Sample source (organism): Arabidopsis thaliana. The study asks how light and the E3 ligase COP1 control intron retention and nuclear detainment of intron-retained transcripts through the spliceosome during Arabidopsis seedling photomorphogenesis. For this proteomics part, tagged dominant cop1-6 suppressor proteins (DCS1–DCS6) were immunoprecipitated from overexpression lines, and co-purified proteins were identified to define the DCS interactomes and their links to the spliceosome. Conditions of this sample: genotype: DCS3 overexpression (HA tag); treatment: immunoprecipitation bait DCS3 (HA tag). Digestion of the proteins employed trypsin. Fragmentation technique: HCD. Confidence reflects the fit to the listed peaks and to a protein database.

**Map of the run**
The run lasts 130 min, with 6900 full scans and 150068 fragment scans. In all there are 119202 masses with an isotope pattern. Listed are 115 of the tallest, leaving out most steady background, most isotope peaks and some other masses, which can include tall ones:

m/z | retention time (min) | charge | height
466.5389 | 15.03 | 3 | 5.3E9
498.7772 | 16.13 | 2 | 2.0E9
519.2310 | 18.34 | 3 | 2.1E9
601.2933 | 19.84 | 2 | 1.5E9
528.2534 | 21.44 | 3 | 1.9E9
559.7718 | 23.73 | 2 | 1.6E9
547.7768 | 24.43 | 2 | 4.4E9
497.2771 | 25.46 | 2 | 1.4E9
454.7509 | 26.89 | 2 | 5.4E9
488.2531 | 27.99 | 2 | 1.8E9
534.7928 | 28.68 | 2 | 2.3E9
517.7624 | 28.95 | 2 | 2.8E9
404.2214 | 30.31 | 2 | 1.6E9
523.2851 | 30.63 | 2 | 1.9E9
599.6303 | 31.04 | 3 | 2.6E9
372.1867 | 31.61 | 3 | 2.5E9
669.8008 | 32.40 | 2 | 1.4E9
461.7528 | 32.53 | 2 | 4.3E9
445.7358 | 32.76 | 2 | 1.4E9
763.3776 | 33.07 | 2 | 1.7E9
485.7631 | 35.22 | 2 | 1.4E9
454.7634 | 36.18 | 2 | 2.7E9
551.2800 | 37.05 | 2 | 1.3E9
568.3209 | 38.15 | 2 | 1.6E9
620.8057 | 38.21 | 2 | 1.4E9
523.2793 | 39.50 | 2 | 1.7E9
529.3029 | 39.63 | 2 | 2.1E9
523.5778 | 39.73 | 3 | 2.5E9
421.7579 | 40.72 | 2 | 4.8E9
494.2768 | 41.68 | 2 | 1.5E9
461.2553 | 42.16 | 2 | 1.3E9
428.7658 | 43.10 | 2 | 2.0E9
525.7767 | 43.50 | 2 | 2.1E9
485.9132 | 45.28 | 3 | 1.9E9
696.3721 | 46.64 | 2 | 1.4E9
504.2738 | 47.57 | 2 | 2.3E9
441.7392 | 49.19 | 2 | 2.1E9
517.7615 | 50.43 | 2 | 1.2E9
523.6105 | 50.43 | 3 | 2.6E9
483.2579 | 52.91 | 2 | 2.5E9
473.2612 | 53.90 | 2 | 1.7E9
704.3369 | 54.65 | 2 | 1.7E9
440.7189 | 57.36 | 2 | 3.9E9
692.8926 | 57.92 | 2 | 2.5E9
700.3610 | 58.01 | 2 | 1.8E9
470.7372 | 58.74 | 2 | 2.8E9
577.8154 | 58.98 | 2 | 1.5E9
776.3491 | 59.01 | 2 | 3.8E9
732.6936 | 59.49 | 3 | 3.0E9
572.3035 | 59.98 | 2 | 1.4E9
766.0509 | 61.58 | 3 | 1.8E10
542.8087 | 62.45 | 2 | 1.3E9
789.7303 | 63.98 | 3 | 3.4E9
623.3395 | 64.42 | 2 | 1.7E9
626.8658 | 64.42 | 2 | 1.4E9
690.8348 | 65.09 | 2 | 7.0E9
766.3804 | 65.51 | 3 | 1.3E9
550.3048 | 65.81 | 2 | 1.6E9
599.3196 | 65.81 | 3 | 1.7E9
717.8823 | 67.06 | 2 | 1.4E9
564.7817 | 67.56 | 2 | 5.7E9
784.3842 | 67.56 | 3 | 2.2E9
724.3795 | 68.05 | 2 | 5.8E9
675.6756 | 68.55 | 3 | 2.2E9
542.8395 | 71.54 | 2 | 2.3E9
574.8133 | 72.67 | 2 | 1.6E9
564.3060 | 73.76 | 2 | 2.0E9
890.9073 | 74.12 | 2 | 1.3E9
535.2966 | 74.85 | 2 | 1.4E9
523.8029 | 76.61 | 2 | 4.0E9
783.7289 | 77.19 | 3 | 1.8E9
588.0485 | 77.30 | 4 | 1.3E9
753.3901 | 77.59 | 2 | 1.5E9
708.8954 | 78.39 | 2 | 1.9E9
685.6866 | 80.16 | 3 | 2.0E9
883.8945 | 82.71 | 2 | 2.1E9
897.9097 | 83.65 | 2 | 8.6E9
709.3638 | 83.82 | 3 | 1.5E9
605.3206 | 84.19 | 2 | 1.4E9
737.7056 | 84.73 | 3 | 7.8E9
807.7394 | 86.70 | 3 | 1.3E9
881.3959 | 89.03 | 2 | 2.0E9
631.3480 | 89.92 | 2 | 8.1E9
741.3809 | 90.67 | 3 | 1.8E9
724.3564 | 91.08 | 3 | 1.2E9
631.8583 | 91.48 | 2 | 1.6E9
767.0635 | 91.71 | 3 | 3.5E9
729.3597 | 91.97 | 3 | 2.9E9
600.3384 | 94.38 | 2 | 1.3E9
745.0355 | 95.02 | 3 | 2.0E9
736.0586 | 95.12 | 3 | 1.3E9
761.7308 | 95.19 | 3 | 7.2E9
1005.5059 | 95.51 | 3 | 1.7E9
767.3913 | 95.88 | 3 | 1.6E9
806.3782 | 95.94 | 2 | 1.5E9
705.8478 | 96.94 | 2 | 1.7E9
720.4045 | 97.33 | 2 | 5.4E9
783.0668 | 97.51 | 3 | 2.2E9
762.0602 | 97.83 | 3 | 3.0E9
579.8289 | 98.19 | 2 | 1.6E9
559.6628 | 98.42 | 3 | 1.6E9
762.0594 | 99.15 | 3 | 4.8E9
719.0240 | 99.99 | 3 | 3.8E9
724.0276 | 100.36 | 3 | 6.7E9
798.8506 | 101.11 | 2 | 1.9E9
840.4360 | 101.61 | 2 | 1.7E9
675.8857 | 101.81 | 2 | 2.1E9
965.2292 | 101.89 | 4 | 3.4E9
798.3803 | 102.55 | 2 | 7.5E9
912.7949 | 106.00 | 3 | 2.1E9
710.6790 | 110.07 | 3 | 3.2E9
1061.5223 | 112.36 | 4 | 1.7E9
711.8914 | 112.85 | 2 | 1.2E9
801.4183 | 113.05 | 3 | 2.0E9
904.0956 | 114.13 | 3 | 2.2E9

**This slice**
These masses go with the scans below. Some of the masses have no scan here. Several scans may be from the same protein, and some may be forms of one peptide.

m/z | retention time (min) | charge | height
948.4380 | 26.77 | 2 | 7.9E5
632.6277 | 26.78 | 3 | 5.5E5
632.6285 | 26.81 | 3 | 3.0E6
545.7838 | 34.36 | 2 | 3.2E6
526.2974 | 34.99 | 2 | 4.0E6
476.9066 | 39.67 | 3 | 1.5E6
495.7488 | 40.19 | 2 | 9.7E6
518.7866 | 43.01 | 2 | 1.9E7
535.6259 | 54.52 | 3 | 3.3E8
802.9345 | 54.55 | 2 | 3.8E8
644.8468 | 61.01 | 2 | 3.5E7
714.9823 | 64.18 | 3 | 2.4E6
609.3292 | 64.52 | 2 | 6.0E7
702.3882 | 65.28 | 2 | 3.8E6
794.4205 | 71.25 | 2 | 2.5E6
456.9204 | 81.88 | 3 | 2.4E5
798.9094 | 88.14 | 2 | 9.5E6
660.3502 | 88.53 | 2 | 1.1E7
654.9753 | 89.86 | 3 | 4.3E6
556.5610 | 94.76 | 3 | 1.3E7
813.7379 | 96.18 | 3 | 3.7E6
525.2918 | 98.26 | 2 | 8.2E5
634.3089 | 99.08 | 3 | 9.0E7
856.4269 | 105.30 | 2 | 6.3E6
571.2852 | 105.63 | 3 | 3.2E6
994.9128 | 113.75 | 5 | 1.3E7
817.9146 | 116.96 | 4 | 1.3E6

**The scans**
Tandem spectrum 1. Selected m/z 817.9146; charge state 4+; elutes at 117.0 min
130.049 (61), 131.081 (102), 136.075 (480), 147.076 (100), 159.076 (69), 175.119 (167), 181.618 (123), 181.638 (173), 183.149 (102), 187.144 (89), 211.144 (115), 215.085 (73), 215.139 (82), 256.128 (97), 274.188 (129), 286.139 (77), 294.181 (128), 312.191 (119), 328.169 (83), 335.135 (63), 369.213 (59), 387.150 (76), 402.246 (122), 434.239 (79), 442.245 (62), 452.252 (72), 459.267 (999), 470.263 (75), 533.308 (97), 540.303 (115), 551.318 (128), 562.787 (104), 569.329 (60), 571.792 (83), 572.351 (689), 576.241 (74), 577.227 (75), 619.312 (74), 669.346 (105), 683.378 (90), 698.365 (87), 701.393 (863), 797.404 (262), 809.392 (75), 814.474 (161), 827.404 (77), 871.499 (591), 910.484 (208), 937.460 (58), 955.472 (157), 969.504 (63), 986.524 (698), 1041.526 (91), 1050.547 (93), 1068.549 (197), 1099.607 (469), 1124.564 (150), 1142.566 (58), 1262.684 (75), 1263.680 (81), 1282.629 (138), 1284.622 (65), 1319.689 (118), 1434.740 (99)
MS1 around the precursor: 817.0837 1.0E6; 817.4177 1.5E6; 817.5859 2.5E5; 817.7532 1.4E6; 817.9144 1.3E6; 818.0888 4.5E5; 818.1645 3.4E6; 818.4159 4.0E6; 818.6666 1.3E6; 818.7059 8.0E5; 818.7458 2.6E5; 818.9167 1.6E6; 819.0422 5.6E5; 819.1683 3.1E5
Sequence: SAPLTVEEQIMTIYTGTNGYLDGLEIGQVR (confident)
From: ATP synthase subunit alpha, chloroplastic (atpA, P56757)
Peak annotations:
* 459.267 = y4
* 701.393 = y6
* 986.524 = y9
* 572.351 = y5
* 871.499 = y8
* 136.075 = Imm-Y
* 1099.607 = y10
* 1068.549 = b10
* 175.119 = y1
* 814.474 = y7
* 955.472 = b9
* 1282.629 = b12-H2O
* 274.188 = y2
* 551.318 = b6-H2O
* 294.181 = int PLT-H2O
* 402.246 = y3
* 312.191 = int PLT
* 1319.689 = y12
* 211.144 = int PL
* 540.303 = int PLTVE
* 669.346 = int PLTVEE
* 183.149 = int PL-CO
* 131.081 = a2
* 256.128 = b3
* 1050.547 = b10-H2O
* 683.378 = y6-H2O
* 187.144 = int LT-CO
* 698.365 = b7
* 215.139 = int LT
* 1263.680 = y11 13C
* 286.139 = int LDG
* 827.404 = b8
* 387.150 = int EEQ
* 470.263 = b5
* 1262.684 = y11
* 452.252 = b5-H2O
* 159.076 = b2
* 969.504 = y9-NH3
* 335.135 = int NGY
* 442.245 = y4-NH3
* 569.329 = b6
* 369.213 = b4
* 937.460 = b9-H2O

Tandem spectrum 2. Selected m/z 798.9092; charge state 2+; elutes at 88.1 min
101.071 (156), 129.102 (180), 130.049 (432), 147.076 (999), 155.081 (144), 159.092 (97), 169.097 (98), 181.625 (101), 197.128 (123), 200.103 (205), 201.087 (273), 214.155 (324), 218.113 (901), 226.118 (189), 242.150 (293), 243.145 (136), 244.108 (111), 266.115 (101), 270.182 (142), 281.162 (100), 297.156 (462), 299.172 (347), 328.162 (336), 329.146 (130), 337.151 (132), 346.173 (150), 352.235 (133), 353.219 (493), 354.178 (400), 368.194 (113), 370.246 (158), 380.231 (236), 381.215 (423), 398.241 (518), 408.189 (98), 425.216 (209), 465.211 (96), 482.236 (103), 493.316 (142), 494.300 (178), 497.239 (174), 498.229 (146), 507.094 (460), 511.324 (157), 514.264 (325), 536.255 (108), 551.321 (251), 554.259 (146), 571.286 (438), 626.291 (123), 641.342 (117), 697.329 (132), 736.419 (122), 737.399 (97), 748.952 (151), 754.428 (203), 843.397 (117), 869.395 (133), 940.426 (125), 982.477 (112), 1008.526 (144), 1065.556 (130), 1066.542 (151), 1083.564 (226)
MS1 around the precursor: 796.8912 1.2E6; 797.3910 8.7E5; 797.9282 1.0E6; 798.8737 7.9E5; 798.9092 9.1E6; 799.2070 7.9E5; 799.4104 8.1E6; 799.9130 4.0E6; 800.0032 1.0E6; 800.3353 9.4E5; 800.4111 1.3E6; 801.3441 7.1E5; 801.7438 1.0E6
Sequence: QIGVIGWGSQGPAQAQ (confident)
From: Ketol-acid reductoisomerase, chloroplastic (At3g58610, Q05758)
Peak annotations:
* 147.076 = y1
* 218.113 = y2
* 398.241 = b4
* 297.156 = int PAQ
* 571.286 = y6
* 130.049 = y1-NH3
* 381.215 = b4-NH3
* 354.178 = int QGPA
* 299.172 = b3
* 328.162 = y3-H2O
* 514.264 = y5
* 214.155 = a2
* 242.150 = b2
* 201.087 = y2-NH3
* 551.321 = b6-NH3
* 380.231 = b4-H2O
* 1083.564 = b11
* 200.103 = y2-H2O
* 754.428 = b7
* 226.118 = int GPA
* 494.300 = b5-NH3
* 497.239 = y5-NH3
* 370.246 = a4
* 511.324 = b5
* 101.071 = a1
* 1066.542 = b11-NH3
* 346.173 = y3
* 554.259 = y6-NH3
* 1008.526 = b10-H2O
* 155.081 = int GP
* 270.182 = int IGV
* 493.316 = b5-H2O
* 329.146 = y3-NH3
* 1065.556 = b11-H2O
* 736.419 = b7-H2O
* 843.397 = y9
* 368.194 = int PAQA
* 244.108 = int GW
* 281.162 = b3-H2O
* 169.097 = int PA
* 159.092 = Imm-W
* 737.399 = b7-NH3

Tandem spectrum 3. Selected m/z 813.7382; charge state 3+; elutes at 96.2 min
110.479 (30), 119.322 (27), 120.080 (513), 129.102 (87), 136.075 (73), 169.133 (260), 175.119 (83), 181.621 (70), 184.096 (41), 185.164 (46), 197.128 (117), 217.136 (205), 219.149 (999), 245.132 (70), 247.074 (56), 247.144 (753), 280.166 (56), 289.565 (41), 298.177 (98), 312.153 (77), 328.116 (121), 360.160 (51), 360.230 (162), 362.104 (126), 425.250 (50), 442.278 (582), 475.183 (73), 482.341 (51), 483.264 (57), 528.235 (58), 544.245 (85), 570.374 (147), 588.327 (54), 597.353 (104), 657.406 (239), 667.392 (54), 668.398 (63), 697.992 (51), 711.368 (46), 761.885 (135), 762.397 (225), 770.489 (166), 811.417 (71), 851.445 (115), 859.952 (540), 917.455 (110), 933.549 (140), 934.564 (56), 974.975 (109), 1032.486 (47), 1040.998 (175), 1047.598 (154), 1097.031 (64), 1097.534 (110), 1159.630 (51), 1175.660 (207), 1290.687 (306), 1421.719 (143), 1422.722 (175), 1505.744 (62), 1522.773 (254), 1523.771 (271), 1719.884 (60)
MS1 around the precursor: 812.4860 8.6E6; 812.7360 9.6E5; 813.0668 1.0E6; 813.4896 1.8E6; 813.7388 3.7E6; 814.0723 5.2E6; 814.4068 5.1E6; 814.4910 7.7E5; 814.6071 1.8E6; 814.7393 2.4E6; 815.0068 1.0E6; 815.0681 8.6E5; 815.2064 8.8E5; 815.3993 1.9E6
Sequence: FVIMDDPVTMDQNYLSKPVAR (confident)
From: Dirigent protein 14 (DIR14, Q9T019)
Peak annotations:
* 219.149 = a2
* 247.144 = b2
* 442.278 = y4
* 859.952 = y15++
* 120.080 = Imm-F
* 1290.687 = y11
* 1523.771 = y13 13C
* 169.133 = int PV-CO
* 1522.773 = y13
* 657.406 = y6
* 1175.660 = y10
* 217.136 = int IM-CO
* 1422.722 = y12 13C
* 770.489 = y7
* 360.230 = b3
* 1047.598 = y9
* 570.374 = y5
* 1421.719 = y12
* 933.549 = y8
* 761.885 = y13++
* 362.104 = int MDD
* 328.116 = int DDP
* 197.128 = int PV
* 851.445 = y15-NH3++
* 1097.534 = b19++
* 917.455 = b8
* 974.975 = y17++
* 298.177 = int PVT
* 544.245 = int PVTMD
* 175.119 = y1
* 312.153 = int DPV
* 475.183 = int IMDD
* 136.075 = Imm-Y
* 811.417 = y14++
* 245.132 = int IM
* 1097.031 = y19++
* 1505.744 = y13-NH3
* 280.166 = int PVT-H2O
* 247.074 = int MD
* 588.327 = y10++
* 360.160 = int IMD
* 425.250 = y4-NH3
* 711.368 = y12++

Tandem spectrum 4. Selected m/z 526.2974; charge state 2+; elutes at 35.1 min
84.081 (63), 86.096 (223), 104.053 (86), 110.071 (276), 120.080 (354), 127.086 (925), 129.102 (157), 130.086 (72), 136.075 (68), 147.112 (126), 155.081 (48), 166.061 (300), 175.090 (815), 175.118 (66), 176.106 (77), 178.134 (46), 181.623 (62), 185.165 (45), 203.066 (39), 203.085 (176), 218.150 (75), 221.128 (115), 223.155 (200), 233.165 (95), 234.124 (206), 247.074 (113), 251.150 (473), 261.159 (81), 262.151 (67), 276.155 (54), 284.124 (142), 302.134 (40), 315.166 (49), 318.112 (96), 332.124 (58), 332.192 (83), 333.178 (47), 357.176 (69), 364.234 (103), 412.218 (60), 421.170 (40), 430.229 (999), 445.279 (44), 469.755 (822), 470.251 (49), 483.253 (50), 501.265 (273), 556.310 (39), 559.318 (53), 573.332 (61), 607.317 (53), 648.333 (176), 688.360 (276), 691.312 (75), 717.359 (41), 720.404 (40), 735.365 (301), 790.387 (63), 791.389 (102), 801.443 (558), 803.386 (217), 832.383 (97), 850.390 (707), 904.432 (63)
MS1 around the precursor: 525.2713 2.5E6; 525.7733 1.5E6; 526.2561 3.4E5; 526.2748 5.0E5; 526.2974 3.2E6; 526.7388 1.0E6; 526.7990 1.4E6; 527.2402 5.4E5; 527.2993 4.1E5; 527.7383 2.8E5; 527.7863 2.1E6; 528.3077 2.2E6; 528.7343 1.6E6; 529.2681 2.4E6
Sequence: IHLDQLNAK (confident)
From: hypothetical protein (AT9943_LOCUS17204, A0A7G2F590)
Peak annotations:
* 469.755 = y8++
* 801.443 = y7
* 251.150 = b2
* 688.360 = y6
* 110.071 = Imm-H
* 86.096 = Imm-L/I
* 223.155 = a2
* 129.102 = y1-H2O
* 147.112 = y1
* 364.234 = b3
* 332.192 = y3
* 218.150 = y2
* 130.086 = y1-NH3
* 357.176 = int LDQ
* 84.081 = Imm-K-NH3
* 573.332 = y5
* 607.317 = b5
* 315.166 = y3-NH3
* 445.279 = y4
* 720.404 = b6
* 556.310 = y5-NH3
Apparently also in the isolation window: AMDSFAPGEK [z=2] - b2 203.085, y2 276.155, b3 318.112, y3 333.178, y4 430.229, y5 501.265, y6 648.333, y7 735.365, y8 850.390

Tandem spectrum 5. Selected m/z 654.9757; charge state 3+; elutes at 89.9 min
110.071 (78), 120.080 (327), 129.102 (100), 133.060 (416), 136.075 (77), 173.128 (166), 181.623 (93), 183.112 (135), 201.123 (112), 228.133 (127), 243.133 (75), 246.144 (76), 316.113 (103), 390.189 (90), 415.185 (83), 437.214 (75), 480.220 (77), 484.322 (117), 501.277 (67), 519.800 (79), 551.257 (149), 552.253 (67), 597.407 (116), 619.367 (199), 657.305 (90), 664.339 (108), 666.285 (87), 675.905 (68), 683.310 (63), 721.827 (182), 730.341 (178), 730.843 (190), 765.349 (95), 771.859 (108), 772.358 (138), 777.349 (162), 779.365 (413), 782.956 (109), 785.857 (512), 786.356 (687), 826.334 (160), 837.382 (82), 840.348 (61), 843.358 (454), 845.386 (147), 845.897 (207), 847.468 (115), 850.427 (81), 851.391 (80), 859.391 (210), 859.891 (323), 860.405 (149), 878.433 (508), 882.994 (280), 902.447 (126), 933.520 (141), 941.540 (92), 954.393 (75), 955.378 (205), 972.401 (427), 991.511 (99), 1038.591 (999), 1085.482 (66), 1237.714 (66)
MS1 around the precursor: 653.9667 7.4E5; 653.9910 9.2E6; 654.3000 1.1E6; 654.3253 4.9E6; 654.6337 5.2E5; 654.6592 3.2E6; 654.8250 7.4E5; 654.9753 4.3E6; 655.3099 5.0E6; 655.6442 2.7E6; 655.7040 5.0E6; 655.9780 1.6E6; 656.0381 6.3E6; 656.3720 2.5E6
Sequence: none found

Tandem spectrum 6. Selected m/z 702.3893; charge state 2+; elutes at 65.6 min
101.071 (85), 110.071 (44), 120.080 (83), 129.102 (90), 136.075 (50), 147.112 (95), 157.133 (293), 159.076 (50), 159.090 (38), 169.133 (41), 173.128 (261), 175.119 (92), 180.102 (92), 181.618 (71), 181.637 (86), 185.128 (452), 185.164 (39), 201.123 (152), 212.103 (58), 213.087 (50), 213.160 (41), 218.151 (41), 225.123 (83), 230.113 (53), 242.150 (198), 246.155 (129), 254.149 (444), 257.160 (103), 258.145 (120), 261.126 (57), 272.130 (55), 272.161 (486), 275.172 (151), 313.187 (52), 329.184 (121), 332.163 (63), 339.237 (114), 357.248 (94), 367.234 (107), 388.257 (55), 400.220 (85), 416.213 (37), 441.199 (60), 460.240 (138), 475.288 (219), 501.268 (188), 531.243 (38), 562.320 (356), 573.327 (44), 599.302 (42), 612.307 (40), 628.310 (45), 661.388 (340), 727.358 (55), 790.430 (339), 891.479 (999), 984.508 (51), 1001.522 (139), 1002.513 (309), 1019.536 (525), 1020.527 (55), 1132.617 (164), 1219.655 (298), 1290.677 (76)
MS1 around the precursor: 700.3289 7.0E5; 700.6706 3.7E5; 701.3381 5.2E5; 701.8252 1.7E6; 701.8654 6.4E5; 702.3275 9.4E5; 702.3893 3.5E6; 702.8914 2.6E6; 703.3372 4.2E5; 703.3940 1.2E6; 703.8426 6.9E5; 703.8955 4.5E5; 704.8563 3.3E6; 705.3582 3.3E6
Sequence: IASLQTEVSSLQK (confident)
From: hypothetical protein (AT9943_LOCUS17204, A0A7G2F590)
Peak annotations:
* 891.479 = y8
* 1019.536 = y9
* 272.161 = b3
* 185.128 = b2
* 254.149 = b3-H2O
* 562.320 = y5
* 661.388 = y6
* 790.430 = y7
* 1002.513 = y9-NH3
* 1219.655 = y11
* 157.133 = a2
* 173.128 = int SL-CO
* 475.288 = y4
* 242.150 = int LQ
* 501.268 = y9-H2O++
* 1132.617 = y10
* 201.123 = int SL
* 275.172 = y2
* 1001.522 = y9-H2O
* 329.184 = int SLQ
* 258.145 = y2-NH3
* 367.234 = b4-H2O
* 257.160 = y2-H2O
* 147.112 = y1
* 129.102 = y1-H2O
* 101.071 = Imm-Q
* 400.220 = int ASLQ
* 212.103 = int QT-H2O
* 388.257 = y3
* 230.113 = int QT
* 159.076 = int AS
* 416.213 = int SSLQ

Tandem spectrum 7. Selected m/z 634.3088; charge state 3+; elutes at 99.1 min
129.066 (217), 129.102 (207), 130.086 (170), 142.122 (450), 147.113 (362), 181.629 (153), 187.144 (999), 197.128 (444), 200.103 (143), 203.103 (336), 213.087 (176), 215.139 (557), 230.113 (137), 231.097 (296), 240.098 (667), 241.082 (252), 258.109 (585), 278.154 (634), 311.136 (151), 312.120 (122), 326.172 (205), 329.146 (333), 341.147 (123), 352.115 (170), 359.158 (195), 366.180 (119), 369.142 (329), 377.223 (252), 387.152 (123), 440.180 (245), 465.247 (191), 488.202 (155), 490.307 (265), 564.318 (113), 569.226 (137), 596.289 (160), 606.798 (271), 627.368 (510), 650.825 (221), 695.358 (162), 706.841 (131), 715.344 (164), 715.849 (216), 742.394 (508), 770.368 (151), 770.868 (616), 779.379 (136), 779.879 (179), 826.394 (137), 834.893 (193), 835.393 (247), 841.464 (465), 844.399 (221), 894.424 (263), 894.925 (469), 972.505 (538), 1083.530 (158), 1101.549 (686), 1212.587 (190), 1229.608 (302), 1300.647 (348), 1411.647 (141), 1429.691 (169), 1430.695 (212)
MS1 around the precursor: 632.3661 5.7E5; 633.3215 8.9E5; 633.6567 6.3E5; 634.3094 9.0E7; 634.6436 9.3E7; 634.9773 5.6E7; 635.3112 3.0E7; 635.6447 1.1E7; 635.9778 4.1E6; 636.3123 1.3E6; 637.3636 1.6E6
Sequence: unidentified

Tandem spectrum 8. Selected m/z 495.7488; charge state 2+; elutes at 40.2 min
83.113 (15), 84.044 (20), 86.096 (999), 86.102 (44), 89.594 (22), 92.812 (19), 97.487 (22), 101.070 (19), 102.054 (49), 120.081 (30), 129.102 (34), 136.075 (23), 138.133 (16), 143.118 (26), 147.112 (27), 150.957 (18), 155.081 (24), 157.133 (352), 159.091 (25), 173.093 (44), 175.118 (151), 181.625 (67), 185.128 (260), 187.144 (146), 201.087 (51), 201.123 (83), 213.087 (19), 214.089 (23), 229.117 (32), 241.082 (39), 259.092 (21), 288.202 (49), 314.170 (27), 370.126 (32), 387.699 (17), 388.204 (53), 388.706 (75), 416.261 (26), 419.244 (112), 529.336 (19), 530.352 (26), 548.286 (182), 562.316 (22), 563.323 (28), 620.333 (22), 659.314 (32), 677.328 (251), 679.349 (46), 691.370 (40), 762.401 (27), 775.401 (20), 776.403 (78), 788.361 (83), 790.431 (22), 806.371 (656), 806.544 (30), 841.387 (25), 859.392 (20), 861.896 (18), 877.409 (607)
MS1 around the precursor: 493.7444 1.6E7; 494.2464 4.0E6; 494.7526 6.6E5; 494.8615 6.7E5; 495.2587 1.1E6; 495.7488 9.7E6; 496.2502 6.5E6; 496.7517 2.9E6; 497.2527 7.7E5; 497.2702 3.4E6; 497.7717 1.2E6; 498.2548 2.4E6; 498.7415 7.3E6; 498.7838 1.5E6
Sequence: IAEEEMLR (confident)
From: hypothetical protein (AT9943_LOCUS17204, A0A7G2F590)
Peak annotations:
* 86.096 = Imm-L/I
* 806.371 = y6
* 877.409 = y7
* 157.133 = a2
* 185.128 = b2
* 677.328 = y5
* 548.286 = y4
* 175.118 = y1
* 419.244 = y3
* 788.361 = y6-H2O
* 201.087 = int AE
* 288.202 = y2
* 102.054 = Imm-E
* 173.093 = int AE-CO
* 241.082 = int EE-H2O
* 659.314 = y5-H2O
* 314.170 = b3
* 259.092 = int EE
* 859.392 = y7-H2O
* 84.044 = Imm-E-H2O

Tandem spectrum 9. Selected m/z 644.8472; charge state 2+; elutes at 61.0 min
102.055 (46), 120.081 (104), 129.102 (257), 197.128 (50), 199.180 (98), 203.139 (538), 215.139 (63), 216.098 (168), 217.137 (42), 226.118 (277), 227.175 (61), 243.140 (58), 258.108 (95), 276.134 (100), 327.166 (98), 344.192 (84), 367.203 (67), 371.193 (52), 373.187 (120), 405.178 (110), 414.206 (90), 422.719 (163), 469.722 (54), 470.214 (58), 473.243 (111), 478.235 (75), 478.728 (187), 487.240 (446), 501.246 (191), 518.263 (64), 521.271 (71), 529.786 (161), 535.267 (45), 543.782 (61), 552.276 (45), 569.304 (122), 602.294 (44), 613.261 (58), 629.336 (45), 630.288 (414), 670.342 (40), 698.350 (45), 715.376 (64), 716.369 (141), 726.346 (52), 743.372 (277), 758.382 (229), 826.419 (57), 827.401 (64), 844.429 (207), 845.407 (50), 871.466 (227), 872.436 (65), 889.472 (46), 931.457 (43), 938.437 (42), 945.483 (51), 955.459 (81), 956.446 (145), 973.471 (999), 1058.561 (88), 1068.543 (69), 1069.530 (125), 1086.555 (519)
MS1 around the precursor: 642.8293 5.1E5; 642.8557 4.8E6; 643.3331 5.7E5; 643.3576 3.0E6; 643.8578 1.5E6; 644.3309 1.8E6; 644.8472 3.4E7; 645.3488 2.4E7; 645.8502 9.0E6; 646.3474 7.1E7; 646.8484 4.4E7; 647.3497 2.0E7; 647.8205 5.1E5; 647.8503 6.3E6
Sequence: TNKPQFQEIIA (confident)
From: ATP synthase subunit alpha, chloroplastic (atpA, P56757)
Peak annotations:
* 973.471 = b8
* 203.139 = y2
* 1086.555 = b9
* 487.240 = b8++
* 630.288 = int PQFQE
* 226.118 = int PQ
* 743.372 = int PQFQEI
* 844.429 = b7
* 501.246 = int PQFQ
* 478.728 = b8-NH3++
* 216.098 = b2
* 422.719 = b7++
* 956.446 = b8-NH3
* 716.369 = b6
* 1069.530 = b9-NH3
* 569.304 = b5
* 373.187 = int PQF
* 405.178 = int FQE
* 120.081 = Imm-F
* 276.134 = int QF
* 199.180 = int II-CO
* 327.166 = b3-NH3
* 258.108 = int QE
* 414.206 = b7-NH3++
* 1058.561 = a9
* 344.192 = b3
* 955.459 = b8-H2O
* 478.235 = b8-H2O++
* 1068.543 = b9-H2O
* 827.401 = b7-NH3
* 518.263 = int FQEI
* 543.782 = b9++
* 227.175 = int II
* 826.419 = b7-H2O
* 371.193 = int QEI
* 945.483 = a8
* 102.055 = Imm-E
* 552.276 = b5-NH3
* 535.267 = b9-NH3++

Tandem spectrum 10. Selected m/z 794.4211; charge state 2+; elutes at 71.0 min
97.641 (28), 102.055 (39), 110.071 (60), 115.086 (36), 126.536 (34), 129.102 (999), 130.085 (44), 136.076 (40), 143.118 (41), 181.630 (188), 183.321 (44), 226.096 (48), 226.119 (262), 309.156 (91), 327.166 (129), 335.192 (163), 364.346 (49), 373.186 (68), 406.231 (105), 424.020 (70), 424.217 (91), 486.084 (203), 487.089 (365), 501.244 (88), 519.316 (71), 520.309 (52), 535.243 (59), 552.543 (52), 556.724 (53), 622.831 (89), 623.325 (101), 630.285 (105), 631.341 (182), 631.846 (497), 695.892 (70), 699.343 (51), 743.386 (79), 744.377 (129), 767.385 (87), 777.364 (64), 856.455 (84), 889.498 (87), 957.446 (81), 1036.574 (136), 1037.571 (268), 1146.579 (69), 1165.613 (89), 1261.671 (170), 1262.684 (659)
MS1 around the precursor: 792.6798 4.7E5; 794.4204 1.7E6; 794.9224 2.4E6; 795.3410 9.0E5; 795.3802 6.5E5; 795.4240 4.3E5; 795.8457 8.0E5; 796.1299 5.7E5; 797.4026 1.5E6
Sequence: TN[Ammonia-loss]KPQFQEIIASTK (leaning)
From: ATP synthase subunit alpha, chloroplastic (atpA, P56757), if the peptide is right
Peak annotations:
* 129.102 = y1-H2O
* 631.341 = y11++
* 1261.671 = y11
* 335.192 = y3
* 1036.574 = y9
* 327.166 = b3
* 630.285 = int PQFQE
* 406.231 = y4
* 309.156 = b3-H2O
* 424.217 = b4
* 622.831 = y11-NH3++
* 501.244 = int PQFQ
* 889.498 = y8
* 519.316 = y5
* 373.186 = int PQF
* 535.243 = b5-NH3
* 699.343 = b6
* 130.085 = y1-NH3
* 102.055 = Imm-E

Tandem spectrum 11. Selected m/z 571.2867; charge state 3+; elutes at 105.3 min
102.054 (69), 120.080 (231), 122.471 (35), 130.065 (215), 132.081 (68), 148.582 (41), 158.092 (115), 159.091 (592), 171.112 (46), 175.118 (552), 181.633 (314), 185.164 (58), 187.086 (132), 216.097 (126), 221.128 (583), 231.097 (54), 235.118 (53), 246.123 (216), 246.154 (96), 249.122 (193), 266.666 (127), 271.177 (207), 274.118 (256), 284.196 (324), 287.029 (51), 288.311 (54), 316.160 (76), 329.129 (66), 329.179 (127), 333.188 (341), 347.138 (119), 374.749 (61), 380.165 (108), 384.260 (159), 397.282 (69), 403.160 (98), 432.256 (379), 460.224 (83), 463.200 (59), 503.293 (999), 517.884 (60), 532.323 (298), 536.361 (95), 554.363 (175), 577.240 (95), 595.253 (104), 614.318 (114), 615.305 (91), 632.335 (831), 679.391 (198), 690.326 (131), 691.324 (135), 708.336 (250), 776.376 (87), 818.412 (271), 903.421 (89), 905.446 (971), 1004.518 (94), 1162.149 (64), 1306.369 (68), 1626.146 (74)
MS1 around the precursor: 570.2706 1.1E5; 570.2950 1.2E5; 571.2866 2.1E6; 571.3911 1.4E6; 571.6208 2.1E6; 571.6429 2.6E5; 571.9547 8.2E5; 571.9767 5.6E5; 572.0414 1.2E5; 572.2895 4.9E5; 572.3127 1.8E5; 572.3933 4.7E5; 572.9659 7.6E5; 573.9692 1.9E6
Sequence: TFMTNLVSWEAVSAR (confident)
From: Superoxide dismutase [Fe] 1, chloroplastic (FSD1, P21276)
Peak annotations:
* 503.293 = y5
* 905.446 = y8
* 632.335 = y6
* 159.091 = Imm-W
* 221.128 = a2
* 175.118 = y1
* 432.256 = y4
* 333.188 = y3
* 818.412 = y7
* 274.118 = int SW
* 708.336 = b6
* 120.080 = Imm-F
* 246.123 = int SW-CO
* 249.122 = b2
* 690.326 = b6-H2O
* 329.179 = int TNL
* 216.097 = int TN
* 347.138 = int MTN
* 158.092 = y1-NH3
* 614.318 = y6-H2O
* 380.165 = b3
* 595.253 = b5
* 403.160 = int SWE
* 246.154 = y2
* 577.240 = b5-H2O
* 1004.518 = y9
* 615.305 = y6-NH3
* 460.224 = int MTNL
* 316.160 = y3-NH3
* 102.054 = Imm-E
* 329.129 = int MTN-H2O
* 463.200 = b4-H2O
* 171.112 = int AV

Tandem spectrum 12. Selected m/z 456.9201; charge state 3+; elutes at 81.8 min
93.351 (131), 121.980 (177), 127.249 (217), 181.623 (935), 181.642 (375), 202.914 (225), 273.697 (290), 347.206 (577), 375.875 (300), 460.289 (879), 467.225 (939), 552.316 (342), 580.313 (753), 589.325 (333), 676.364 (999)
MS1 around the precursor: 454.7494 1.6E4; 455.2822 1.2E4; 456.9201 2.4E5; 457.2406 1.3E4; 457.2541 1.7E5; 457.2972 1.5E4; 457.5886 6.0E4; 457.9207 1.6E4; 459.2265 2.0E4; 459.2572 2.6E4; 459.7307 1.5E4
Sequence: HSLEILSELATR (confident)
From: SH3 domain-containing protein (TASH3, F4IL68)
Peak annotations:
* 676.364 = y6
* 467.225 = b4
* 460.289 = y4
* 580.313 = b5
* 347.206 = y3
* 552.316 = a5
* 589.325 = y5

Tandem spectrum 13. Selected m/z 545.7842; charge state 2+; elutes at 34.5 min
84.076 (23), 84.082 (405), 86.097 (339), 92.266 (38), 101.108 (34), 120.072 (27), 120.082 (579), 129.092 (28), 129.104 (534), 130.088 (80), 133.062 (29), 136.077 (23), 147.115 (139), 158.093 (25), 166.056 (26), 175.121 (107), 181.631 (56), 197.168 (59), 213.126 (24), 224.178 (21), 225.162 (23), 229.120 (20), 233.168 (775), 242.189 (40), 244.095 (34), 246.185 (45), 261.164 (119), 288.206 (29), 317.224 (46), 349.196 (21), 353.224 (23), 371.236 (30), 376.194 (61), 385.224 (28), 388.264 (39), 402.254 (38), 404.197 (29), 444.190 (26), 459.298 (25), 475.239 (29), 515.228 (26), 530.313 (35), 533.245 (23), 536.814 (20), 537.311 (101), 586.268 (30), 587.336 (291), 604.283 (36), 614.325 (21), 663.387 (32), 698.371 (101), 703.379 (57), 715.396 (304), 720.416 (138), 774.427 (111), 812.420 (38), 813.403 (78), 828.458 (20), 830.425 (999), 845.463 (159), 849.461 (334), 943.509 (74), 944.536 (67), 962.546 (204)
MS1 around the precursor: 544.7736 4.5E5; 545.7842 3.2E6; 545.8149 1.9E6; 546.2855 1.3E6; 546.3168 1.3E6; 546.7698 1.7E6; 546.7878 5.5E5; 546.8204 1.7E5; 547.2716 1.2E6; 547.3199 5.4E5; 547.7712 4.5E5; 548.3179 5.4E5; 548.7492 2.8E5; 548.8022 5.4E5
Sequence: FIDQGQNLR (confident)
From: Signal peptidase complex subunit 3A (At3g05230, Q9MA96)
Peak annotations:
* 830.425 = y7
* 233.168 = a2
* 120.082 = Imm-F
* 86.097 = Imm-L/I
* 715.396 = y6
* 587.336 = y5
* 261.164 = b2
* 175.121 = y1
* 698.371 = y6-NH3
* 813.403 = y7-NH3
* 943.509 = y8
* 376.194 = b3
* 812.420 = y7-H2O
* 402.254 = y3
* 530.313 = y4
* 244.095 = int DQ
* 288.206 = y2
* 385.224 = y3-NH3
* 158.093 = y1-NH3
* 229.120 = int ID

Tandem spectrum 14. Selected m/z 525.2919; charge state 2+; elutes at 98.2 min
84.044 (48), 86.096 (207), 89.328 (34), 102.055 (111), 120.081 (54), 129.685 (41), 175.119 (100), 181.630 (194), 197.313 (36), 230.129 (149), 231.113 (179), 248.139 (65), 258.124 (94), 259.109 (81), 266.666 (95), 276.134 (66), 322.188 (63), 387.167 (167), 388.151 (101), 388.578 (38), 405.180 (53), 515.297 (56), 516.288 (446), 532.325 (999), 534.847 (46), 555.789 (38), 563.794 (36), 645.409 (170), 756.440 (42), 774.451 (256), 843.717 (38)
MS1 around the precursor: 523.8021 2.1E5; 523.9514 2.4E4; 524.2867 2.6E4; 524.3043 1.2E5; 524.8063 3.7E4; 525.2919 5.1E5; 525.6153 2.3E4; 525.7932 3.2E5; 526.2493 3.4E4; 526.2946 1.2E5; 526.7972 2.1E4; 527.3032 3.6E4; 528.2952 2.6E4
Sequence: QFEIPIFR (confident)
From: Proteinase inhibitor I25, cystatin, conserved region (MHM17.2, Q9LTS9)
Peak annotations:
* 532.325 = y4
* 516.288 = precursor-H2O++
* 774.451 = y6
* 86.096 = Imm-L/I
* 645.409 = y5
* 387.167 = b3-H2O
* 102.055 = Imm-E
* 388.151 = b3-NH3
* 175.119 = y1
* 266.666 = y4++
* 258.124 = b2-H2O
* 259.109 = b2-NH3
* 276.134 = b2
* 248.139 = a2
* 322.188 = y2
* 515.297 = y4-NH3
* 120.081 = Imm-F
* 405.180 = b3
* 84.044 = Imm-E-H2O
* 756.440 = y6-H2O

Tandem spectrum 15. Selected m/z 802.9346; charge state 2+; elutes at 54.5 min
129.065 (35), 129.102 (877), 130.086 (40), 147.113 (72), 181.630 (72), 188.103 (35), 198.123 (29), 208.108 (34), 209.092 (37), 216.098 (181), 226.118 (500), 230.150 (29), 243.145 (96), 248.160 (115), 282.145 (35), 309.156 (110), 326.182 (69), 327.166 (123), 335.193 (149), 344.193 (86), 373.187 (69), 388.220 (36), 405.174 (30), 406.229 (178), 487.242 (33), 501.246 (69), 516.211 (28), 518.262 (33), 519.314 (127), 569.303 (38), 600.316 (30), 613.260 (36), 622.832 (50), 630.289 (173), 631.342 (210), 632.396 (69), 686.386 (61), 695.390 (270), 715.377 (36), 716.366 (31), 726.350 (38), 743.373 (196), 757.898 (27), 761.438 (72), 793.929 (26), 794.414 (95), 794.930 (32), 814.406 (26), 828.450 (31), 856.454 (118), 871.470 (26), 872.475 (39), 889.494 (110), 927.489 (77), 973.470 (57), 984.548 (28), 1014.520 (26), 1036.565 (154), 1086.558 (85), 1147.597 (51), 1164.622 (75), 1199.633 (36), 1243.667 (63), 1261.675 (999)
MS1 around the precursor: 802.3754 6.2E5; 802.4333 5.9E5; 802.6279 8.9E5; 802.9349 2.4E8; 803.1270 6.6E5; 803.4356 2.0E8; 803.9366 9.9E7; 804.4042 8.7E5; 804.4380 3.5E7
Relative to scan 9, the neutral mass is about 316.17 Da heavier. The peaks in common include scan 9's b2, b3, b5, b6, b8, b8++ and b9. Shifted by that mass: that scan's y2 to 519.314 (y5 here).
Sequence: TNKPQFQEIIASTK (confident)
From: ATP synthase subunit alpha, chloroplastic (atpA, P56757)
Peak annotations:
* 1261.675 = y11
* 129.102 = y1-H2O
* 226.118 = int PQ
* 695.390 = y12++
* 631.342 = y11++
* 743.373 = int PQFQEI
* 216.098 = b2
* 406.229 = y4
* 630.289 = int PQFQE
* 1036.565 = y9
* 335.193 = y3
* 519.314 = y5
* 327.166 = b3-NH3
* 248.160 = y2
* 889.494 = y8
* 243.145 = int NK
* 794.414 = precursor-NH3++
* 344.193 = b3
* 1086.558 = b9
* 1164.622 = y10
* 147.113 = y1
* 761.438 = y7
* 373.187 = int PQF
* 326.182 = b3-H2O
* 632.396 = y6
* 501.246 = int PQFQ
* 1243.667 = y11-H2O
* 686.386 = y12-H2O++
* 973.470 = b8
* 1147.597 = y10-NH3
* 622.832 = y11-NH3++
* 130.086 = y1-NH3
* 872.475 = y8-NH3
* 569.303 = b5
* 1199.633 = b10
* 388.220 = y4-H2O
* 188.103 = a2
* 518.262 = int FQEI
* 487.242 = b8++
* 716.366 = b6
* 600.316 = b10++
* 405.174 = int FQE
* 198.123 = int PQ-CO
* 230.150 = y2-H2O
* 793.929 = precursor-H2O++

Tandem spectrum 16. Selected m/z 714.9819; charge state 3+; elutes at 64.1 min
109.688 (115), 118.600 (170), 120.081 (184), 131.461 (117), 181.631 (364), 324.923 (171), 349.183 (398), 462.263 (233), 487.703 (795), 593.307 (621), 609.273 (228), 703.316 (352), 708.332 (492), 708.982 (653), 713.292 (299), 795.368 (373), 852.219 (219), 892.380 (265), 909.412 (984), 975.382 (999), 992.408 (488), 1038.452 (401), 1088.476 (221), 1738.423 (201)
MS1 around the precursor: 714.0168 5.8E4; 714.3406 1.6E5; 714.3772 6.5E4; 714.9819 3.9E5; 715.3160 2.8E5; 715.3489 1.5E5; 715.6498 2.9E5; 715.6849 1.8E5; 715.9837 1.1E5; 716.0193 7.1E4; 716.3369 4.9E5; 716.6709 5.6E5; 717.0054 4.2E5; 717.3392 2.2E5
Sequence: QSGGREDFDIENSDMLSSR (fairly confident)
From: Rho-N domain-containing protein 1, chloroplastic (RHON1, Q94K75)
Peak annotations:
* 975.382 = b9-NH3
* 909.412 = y8
* 487.703 = b9-H2O++
* 708.982 = precursor-H2O+++
* 593.307 = y5
* 708.332 = y6
* 992.408 = b9
* 1038.452 = y9
* 349.183 = y3
* 795.368 = y7
* 713.292 = b7-NH3
* 892.380 = y8-NH3
* 462.263 = y4
* 120.081 = Imm-F

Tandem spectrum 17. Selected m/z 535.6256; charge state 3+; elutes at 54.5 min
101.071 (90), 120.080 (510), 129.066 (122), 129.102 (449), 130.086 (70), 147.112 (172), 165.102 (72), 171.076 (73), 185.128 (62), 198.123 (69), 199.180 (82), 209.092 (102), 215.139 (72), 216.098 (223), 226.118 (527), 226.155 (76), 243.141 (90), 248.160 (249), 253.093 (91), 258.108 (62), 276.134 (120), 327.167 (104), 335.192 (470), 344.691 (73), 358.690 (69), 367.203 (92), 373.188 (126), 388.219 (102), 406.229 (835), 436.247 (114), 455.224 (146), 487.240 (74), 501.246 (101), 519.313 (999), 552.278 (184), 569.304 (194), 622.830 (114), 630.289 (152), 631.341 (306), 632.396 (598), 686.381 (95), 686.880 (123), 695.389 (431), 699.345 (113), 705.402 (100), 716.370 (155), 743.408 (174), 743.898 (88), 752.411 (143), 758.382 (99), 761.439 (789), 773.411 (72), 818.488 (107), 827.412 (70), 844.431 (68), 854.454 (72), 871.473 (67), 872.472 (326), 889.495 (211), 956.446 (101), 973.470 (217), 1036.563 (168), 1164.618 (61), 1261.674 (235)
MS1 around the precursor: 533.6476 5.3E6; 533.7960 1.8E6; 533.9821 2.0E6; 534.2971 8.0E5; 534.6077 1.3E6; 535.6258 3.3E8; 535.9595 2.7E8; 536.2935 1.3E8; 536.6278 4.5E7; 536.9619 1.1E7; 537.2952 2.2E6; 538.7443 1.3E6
Same neutral mass as scan 15, at another charge and at about the same time. The peaks in common include that scan's y6, y7, y8, y9, y10, y11, y11++ and y12++.
Sequence: TNKPQFQEIIASTK (confident)
From: ATP synthase subunit alpha, chloroplastic (atpA, P56757)
Peak annotations:
* 519.313 = y5
* 406.229 = y4
* 761.439 = y7
* 632.396 = y6
* 226.118 = int PQ
* 120.080 = Imm-F
* 335.192 = y3
* 129.102 = y1-H2O
* 695.389 = y12++
* 872.472 = y8-NH3
* 631.341 = y11++
* 248.160 = y2
* 1261.674 = y11
* 216.098 = b2
* 973.470 = b8
* 889.495 = y8
* 569.304 = b5
* 552.278 = b5-NH3
* 743.408 = y13-H2O++
* 147.112 = y1
* 1036.563 = y9
* 716.370 = b6
* 630.289 = int PQFQE
* 752.411 = y13++
* 373.188 = int PQF
* 686.880 = y12-NH3++
* 276.134 = int QF
* 436.247 = y8-H2O++
* 622.830 = y11-NH3++
* 699.345 = b6-NH3
* 327.167 = b3-NH3
* 388.219 = y4-H2O
* 956.446 = b8-NH3
* 501.246 = int PQFQ
* 686.381 = y12-H2O++
* 101.071 = Imm-Q
* 743.898 = y13-NH3++
* 226.155 = int KP
* 487.240 = b8++
* 130.086 = y1-NH3
* 198.123 = int PQ-CO
* 358.690 = b6++
* 844.431 = b7
* 185.128 = int IA
* 258.108 = int QE
* 1164.618 = y10

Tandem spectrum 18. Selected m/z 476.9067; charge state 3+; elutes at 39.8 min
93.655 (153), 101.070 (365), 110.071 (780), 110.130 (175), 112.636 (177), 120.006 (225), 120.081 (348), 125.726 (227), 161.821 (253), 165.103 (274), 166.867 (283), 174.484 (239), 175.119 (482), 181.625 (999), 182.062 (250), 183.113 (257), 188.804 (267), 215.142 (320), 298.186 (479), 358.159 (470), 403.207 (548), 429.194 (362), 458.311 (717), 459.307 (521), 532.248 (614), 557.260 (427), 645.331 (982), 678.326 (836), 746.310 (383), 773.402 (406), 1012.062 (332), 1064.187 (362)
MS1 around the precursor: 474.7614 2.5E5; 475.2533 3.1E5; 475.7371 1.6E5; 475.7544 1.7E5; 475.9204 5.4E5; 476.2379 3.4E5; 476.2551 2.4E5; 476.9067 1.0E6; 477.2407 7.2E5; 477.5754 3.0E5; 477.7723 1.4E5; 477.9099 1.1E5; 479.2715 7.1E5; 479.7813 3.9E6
Sequence: unassigned

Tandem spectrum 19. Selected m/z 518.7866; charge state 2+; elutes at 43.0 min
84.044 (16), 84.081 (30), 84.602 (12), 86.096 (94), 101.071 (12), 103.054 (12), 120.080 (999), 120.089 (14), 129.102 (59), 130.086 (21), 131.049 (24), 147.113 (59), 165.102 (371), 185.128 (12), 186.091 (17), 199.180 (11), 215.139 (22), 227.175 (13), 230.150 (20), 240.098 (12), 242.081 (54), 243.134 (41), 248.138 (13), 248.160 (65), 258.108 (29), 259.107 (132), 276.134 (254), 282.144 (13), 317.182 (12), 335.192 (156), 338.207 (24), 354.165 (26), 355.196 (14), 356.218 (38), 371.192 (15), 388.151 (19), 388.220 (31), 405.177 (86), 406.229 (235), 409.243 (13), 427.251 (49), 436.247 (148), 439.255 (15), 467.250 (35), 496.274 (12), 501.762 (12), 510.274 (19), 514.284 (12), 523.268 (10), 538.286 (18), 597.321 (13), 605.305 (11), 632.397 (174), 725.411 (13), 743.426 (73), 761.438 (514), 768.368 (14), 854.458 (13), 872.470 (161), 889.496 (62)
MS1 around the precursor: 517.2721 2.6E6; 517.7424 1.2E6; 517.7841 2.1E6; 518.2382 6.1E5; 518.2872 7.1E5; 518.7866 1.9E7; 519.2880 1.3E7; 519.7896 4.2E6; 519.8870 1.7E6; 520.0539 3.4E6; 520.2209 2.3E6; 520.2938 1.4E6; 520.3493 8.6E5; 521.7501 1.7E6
Against scan 15, the neutral mass is about 568.30 Da lighter. Recurring here: that scan's y1, y2, y3, y4, y6, y7 and y8. Shifted by that mass: scan 15's b8 to 405.177 (b3 here).
Sequence: FQEIIASTK (confident)
From: ATP synthase subunit alpha, chloroplastic (atpA, P56757)
Peak annotations:
* 120.080 = Imm-F
* 761.438 = y7
* 276.134 = b2
* 406.229 = y4
* 632.397 = y6
* 872.470 = y8-NH3
* 335.192 = y3
* 436.247 = y8-H2O++
* 259.107 = b2-NH3
* 86.096 = Imm-L/I
* 405.177 = b3
* 743.426 = y7-H2O
* 248.160 = y2
* 889.496 = y8
* 129.102 = y1-H2O
* 147.113 = y1
* 243.134 = int EI
* 356.218 = int EII
* 388.220 = y4-H2O
* 84.081 = Imm-K-NH3
* 258.108 = int QE
* 338.207 = int EII-H2O
* 215.139 = int EI-CO
* 130.086 = y1-NH3
* 230.150 = y2-H2O
* 510.274 = precursor-NH3++
* 388.151 = b3-NH3
* 84.044 = Imm-E-H2O
* 371.192 = int QEI
* 227.175 = int II
* 248.138 = a2
* 240.098 = int QE-H2O
* 317.182 = y3-H2O
* 101.071 = Imm-Q
* 185.128 = int IA
* 199.180 = int II-CO

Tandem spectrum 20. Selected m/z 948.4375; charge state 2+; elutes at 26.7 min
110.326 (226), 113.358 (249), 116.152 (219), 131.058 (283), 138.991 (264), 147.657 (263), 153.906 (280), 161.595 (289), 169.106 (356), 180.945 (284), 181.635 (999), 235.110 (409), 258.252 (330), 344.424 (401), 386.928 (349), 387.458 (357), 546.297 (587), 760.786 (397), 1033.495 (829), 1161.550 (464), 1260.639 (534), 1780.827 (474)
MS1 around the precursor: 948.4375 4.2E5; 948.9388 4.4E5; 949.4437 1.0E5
Sequence: FSSQGEVQGDTVDKQDR (fairly confident)
From: Rho-N domain-containing protein 1, chloroplastic (RHON1, Q94K75)
Peak annotations:
* 1033.495 = y9
* 546.297 = y4
* 1260.639 = y11
* 1161.550 = y10
* 235.110 = b2

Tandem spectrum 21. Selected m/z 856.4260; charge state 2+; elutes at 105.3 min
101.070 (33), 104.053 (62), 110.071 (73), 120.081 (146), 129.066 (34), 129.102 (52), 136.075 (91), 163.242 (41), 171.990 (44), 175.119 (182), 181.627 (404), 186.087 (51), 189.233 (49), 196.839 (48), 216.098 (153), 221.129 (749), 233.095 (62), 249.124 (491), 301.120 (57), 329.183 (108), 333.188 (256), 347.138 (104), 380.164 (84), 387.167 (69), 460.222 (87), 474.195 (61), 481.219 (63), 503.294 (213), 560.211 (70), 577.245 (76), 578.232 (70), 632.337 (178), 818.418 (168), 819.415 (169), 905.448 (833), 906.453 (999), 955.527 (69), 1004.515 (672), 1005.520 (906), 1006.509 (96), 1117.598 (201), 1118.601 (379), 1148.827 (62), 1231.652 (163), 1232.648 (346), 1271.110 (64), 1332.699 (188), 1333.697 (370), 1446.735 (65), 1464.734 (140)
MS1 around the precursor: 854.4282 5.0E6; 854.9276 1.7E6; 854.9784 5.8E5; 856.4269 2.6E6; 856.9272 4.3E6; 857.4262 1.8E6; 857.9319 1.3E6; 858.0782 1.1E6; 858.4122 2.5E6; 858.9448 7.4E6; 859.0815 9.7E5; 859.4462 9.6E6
Same neutral mass as scan 11, at another charge and at about the same time. Recurring here: that scan's b3, y1, y3, y5, y6, y7, y8 and y9.
Sequence: TFMTNLVSWEAVSAR (confident)
From: Superoxide dismutase [Fe] 1, chloroplastic (FSD1, P21276)
Peak annotations:
* 905.448 = y8
* 221.129 = a2
* 1004.515 = y9
* 249.124 = b2
* 333.188 = y3
* 503.294 = y5
* 1117.598 = y10
* 1332.699 = y12
* 175.119 = y1
* 632.337 = y6
* 819.415 = y7 13C
* 818.418 = y7
* 1231.652 = y11
* 216.098 = int TN
* 120.081 = Imm-F
* 329.183 = int TNL
* 347.138 = int MTN
* 460.222 = int MTNL
* 380.164 = b3
* 577.245 = b5-H2O
* 578.232 = b5-NH3
* 387.167 = int WEA
* 104.053 = Imm-M
* 233.095 = int MT
* 474.195 = int SWEA

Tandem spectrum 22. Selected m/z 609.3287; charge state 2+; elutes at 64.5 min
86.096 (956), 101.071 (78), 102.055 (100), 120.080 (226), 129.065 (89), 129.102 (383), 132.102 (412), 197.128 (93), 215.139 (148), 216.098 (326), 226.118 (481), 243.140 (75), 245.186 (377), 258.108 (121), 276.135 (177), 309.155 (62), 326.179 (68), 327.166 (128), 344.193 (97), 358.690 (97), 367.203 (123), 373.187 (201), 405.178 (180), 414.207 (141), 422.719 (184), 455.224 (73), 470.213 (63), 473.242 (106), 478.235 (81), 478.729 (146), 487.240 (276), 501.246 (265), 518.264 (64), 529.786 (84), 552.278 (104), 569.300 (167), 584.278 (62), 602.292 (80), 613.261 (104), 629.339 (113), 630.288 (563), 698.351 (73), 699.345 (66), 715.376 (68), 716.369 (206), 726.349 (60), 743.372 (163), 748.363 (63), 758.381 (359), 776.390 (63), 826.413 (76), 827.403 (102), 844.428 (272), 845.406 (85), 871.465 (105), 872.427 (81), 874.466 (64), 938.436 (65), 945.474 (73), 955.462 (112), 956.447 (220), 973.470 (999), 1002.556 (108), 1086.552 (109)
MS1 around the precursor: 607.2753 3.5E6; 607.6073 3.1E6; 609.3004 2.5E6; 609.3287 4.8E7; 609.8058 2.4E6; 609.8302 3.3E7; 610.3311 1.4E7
Compared with scan 9, this peptide measures about 71.04 Da lighter. The peaks in common include that scan's b3, b5, b6, b7, b7++, b8, b8++ and b9. Moved by the same mass: scan 9's y2 to 132.102 (y1 here).
Sequence: TNKPQFQEII (confident)
From: ATP synthase subunit alpha, chloroplastic (atpA, P56757)
Peak annotations:
* 973.470 = b8
* 86.096 = Imm-L/I
* 630.288 = int PQFQE
* 226.118 = int PQ
* 132.102 = y1
* 245.186 = y2
* 216.098 = b2
* 487.240 = b8++
* 844.428 = b7
* 501.246 = int PQFQ
* 120.080 = Imm-F
* 956.447 = b8-NH3
* 716.369 = b6
* 373.187 = int PQF
* 422.719 = b7++
* 405.178 = int FQE
* 276.135 = int QF
* 569.300 = b5
* 743.372 = int PQFQEI
* 478.729 = b8-NH3++
* 414.207 = b7-NH3++
* 327.166 = b3-NH3
* 258.108 = int QE
* 955.462 = b8-H2O
* 1086.552 = b9
* 1002.556 = y8
* 552.278 = b5-NH3
* 827.403 = b7-NH3
* 102.055 = Imm-E
* 358.690 = b6++
* 344.193 = b3
* 478.235 = b8-H2O++
* 101.071 = Imm-Q
* 826.413 = b7-H2O
* 698.351 = b6-H2O
* 945.474 = a8
* 326.179 = b3-H2O
* 699.345 = b6-NH3
* 874.466 = y7

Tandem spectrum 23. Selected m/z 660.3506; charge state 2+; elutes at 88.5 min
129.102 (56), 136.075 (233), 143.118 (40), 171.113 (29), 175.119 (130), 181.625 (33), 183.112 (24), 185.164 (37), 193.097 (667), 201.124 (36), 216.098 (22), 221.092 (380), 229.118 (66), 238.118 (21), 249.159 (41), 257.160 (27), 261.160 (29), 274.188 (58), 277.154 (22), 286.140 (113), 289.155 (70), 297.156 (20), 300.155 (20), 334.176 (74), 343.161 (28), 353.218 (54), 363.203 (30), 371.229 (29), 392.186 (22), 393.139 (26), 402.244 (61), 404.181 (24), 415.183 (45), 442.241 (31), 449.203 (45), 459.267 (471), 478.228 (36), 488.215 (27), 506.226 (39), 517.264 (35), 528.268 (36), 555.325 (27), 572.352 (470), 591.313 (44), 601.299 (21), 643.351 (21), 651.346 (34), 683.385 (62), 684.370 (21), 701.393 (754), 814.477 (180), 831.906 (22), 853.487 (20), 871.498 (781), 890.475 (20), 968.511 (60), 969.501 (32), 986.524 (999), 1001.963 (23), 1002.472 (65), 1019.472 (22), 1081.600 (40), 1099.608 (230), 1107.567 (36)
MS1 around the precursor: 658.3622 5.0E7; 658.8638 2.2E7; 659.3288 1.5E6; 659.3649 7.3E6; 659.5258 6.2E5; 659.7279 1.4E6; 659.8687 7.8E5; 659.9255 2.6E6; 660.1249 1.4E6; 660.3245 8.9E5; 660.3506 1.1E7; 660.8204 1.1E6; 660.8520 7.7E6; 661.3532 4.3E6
Relative to scan 1, the neutral mass is about 1948.94 Da lighter. Shared peaks include scan 1's y3, y4, y5, y6, y7, y8, y9 and y10.
Sequence: GYLDGLEIGQVR (confident)
From: ATP synthase subunit alpha, chloroplastic (atpA, P56757)
Peak annotations:
* 986.524 = y9
* 871.498 = y8
* 701.393 = y6
* 193.097 = a2
* 459.267 = y4
* 572.352 = y5
* 221.092 = b2
* 136.075 = Imm-Y
* 1099.608 = y10
* 814.477 = y7
* 175.119 = y1
* 286.140 = int LDG
* 334.176 = b3
* 229.118 = int LD
* 683.385 = y6-H2O
* 402.244 = y3
* 968.511 = y9-H2O
* 274.188 = y2
* 449.203 = b4
* 415.183 = int DGLE
* 249.159 = int YL-CO
* 143.118 = int GL-CO
* 1081.600 = y10-H2O
* 506.226 = b5
* 478.228 = a5
* 201.124 = int LD-CO
* 651.346 = precursor-H2O++
* 969.501 = y9-NH3
* 442.241 = y4-NH3
* 171.113 = int GL
* 257.160 = y2-NH3
* 555.325 = y5-NH3
* 488.215 = b5-H2O
* 277.154 = int YL
* 601.299 = b6-H2O
* 684.370 = y6-NH3
* 853.487 = y8-H2O
* 300.155 = int GLE

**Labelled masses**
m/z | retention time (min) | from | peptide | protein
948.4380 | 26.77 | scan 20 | FSSQGEVQGDTVDKQDR | RHON1
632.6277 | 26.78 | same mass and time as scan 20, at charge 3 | FSSQGEVQGDTVDKQDR | RHON1
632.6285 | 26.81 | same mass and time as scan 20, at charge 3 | FSSQGEVQGDTVDKQDR | RHON1
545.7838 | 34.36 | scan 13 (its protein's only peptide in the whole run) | FIDQGQNLR | At3g05230 (rests on one peptide)
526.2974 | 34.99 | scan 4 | IHLDQLNAK | hypothetical protein (A0A7G2F590)
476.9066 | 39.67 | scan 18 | not assigned | -
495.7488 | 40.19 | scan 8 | IAEEEMLR | hypothetical protein (A0A7G2F590)
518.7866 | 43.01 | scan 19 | FQEIIASTK | atpA
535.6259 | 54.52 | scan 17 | TNKPQFQEIIASTK | atpA
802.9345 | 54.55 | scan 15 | TNKPQFQEIIASTK | atpA
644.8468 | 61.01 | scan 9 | TNKPQFQEIIA | atpA
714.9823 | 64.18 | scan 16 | QSGGREDFDIENSDMLSSR | RHON1
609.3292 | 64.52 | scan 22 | TNKPQFQEII | atpA
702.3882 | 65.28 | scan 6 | IASLQTEVSSLQK | hypothetical protein (A0A7G2F590)
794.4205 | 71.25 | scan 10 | TN[Ammonia-loss]KPQFQEIIASTK (uncertain) | atpA, if the peptide is right
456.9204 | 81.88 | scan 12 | HSLEILSELATR | TASH3
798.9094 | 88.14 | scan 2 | QIGVIGWGSQGPAQAQ | At3g58610
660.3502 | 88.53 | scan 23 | GYLDGLEIGQVR | atpA
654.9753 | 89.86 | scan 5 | not assigned | -
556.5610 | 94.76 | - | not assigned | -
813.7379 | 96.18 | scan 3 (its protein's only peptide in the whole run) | FVIMDDPVTMDQNYLSKPVAR | DIR14 (rests on one peptide)
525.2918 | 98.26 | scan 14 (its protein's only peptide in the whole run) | QFEIPIFR | MHM17.2 (rests on one peptide)
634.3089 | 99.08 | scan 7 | not assigned | -
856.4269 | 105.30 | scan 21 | TFMTNLVSWEAVSAR | FSD1
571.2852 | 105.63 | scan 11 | TFMTNLVSWEAVSAR | FSD1
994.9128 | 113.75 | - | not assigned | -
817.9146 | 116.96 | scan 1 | SAPLTVEEQIMTIYTGTNGYLDGLEIGQVR | atpA

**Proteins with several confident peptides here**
- Scans 1, 9, 15, 17, 19, 22 and 23: 6 peptides of ATP synthase subunit alpha, chloroplastic (atpA, P56757). These scans cover residues 426-455 and 467-480 of its 507 residues. Scan 10 may belong here too.
- Scans 4, 6 and 8: 3 peptides of hypothetical protein (AT9943_LOCUS17204, A0A7G2F590). These scans cover residues 41-49, 85-97 and 179-186 of its 437 residues.
- Scans 16 and 20: 2 peptides of Rho-N domain-containing protein 1, chloroplastic (RHON1, Q94K75). These scans cover residues 89-107 and 193-209 of its 401 residues.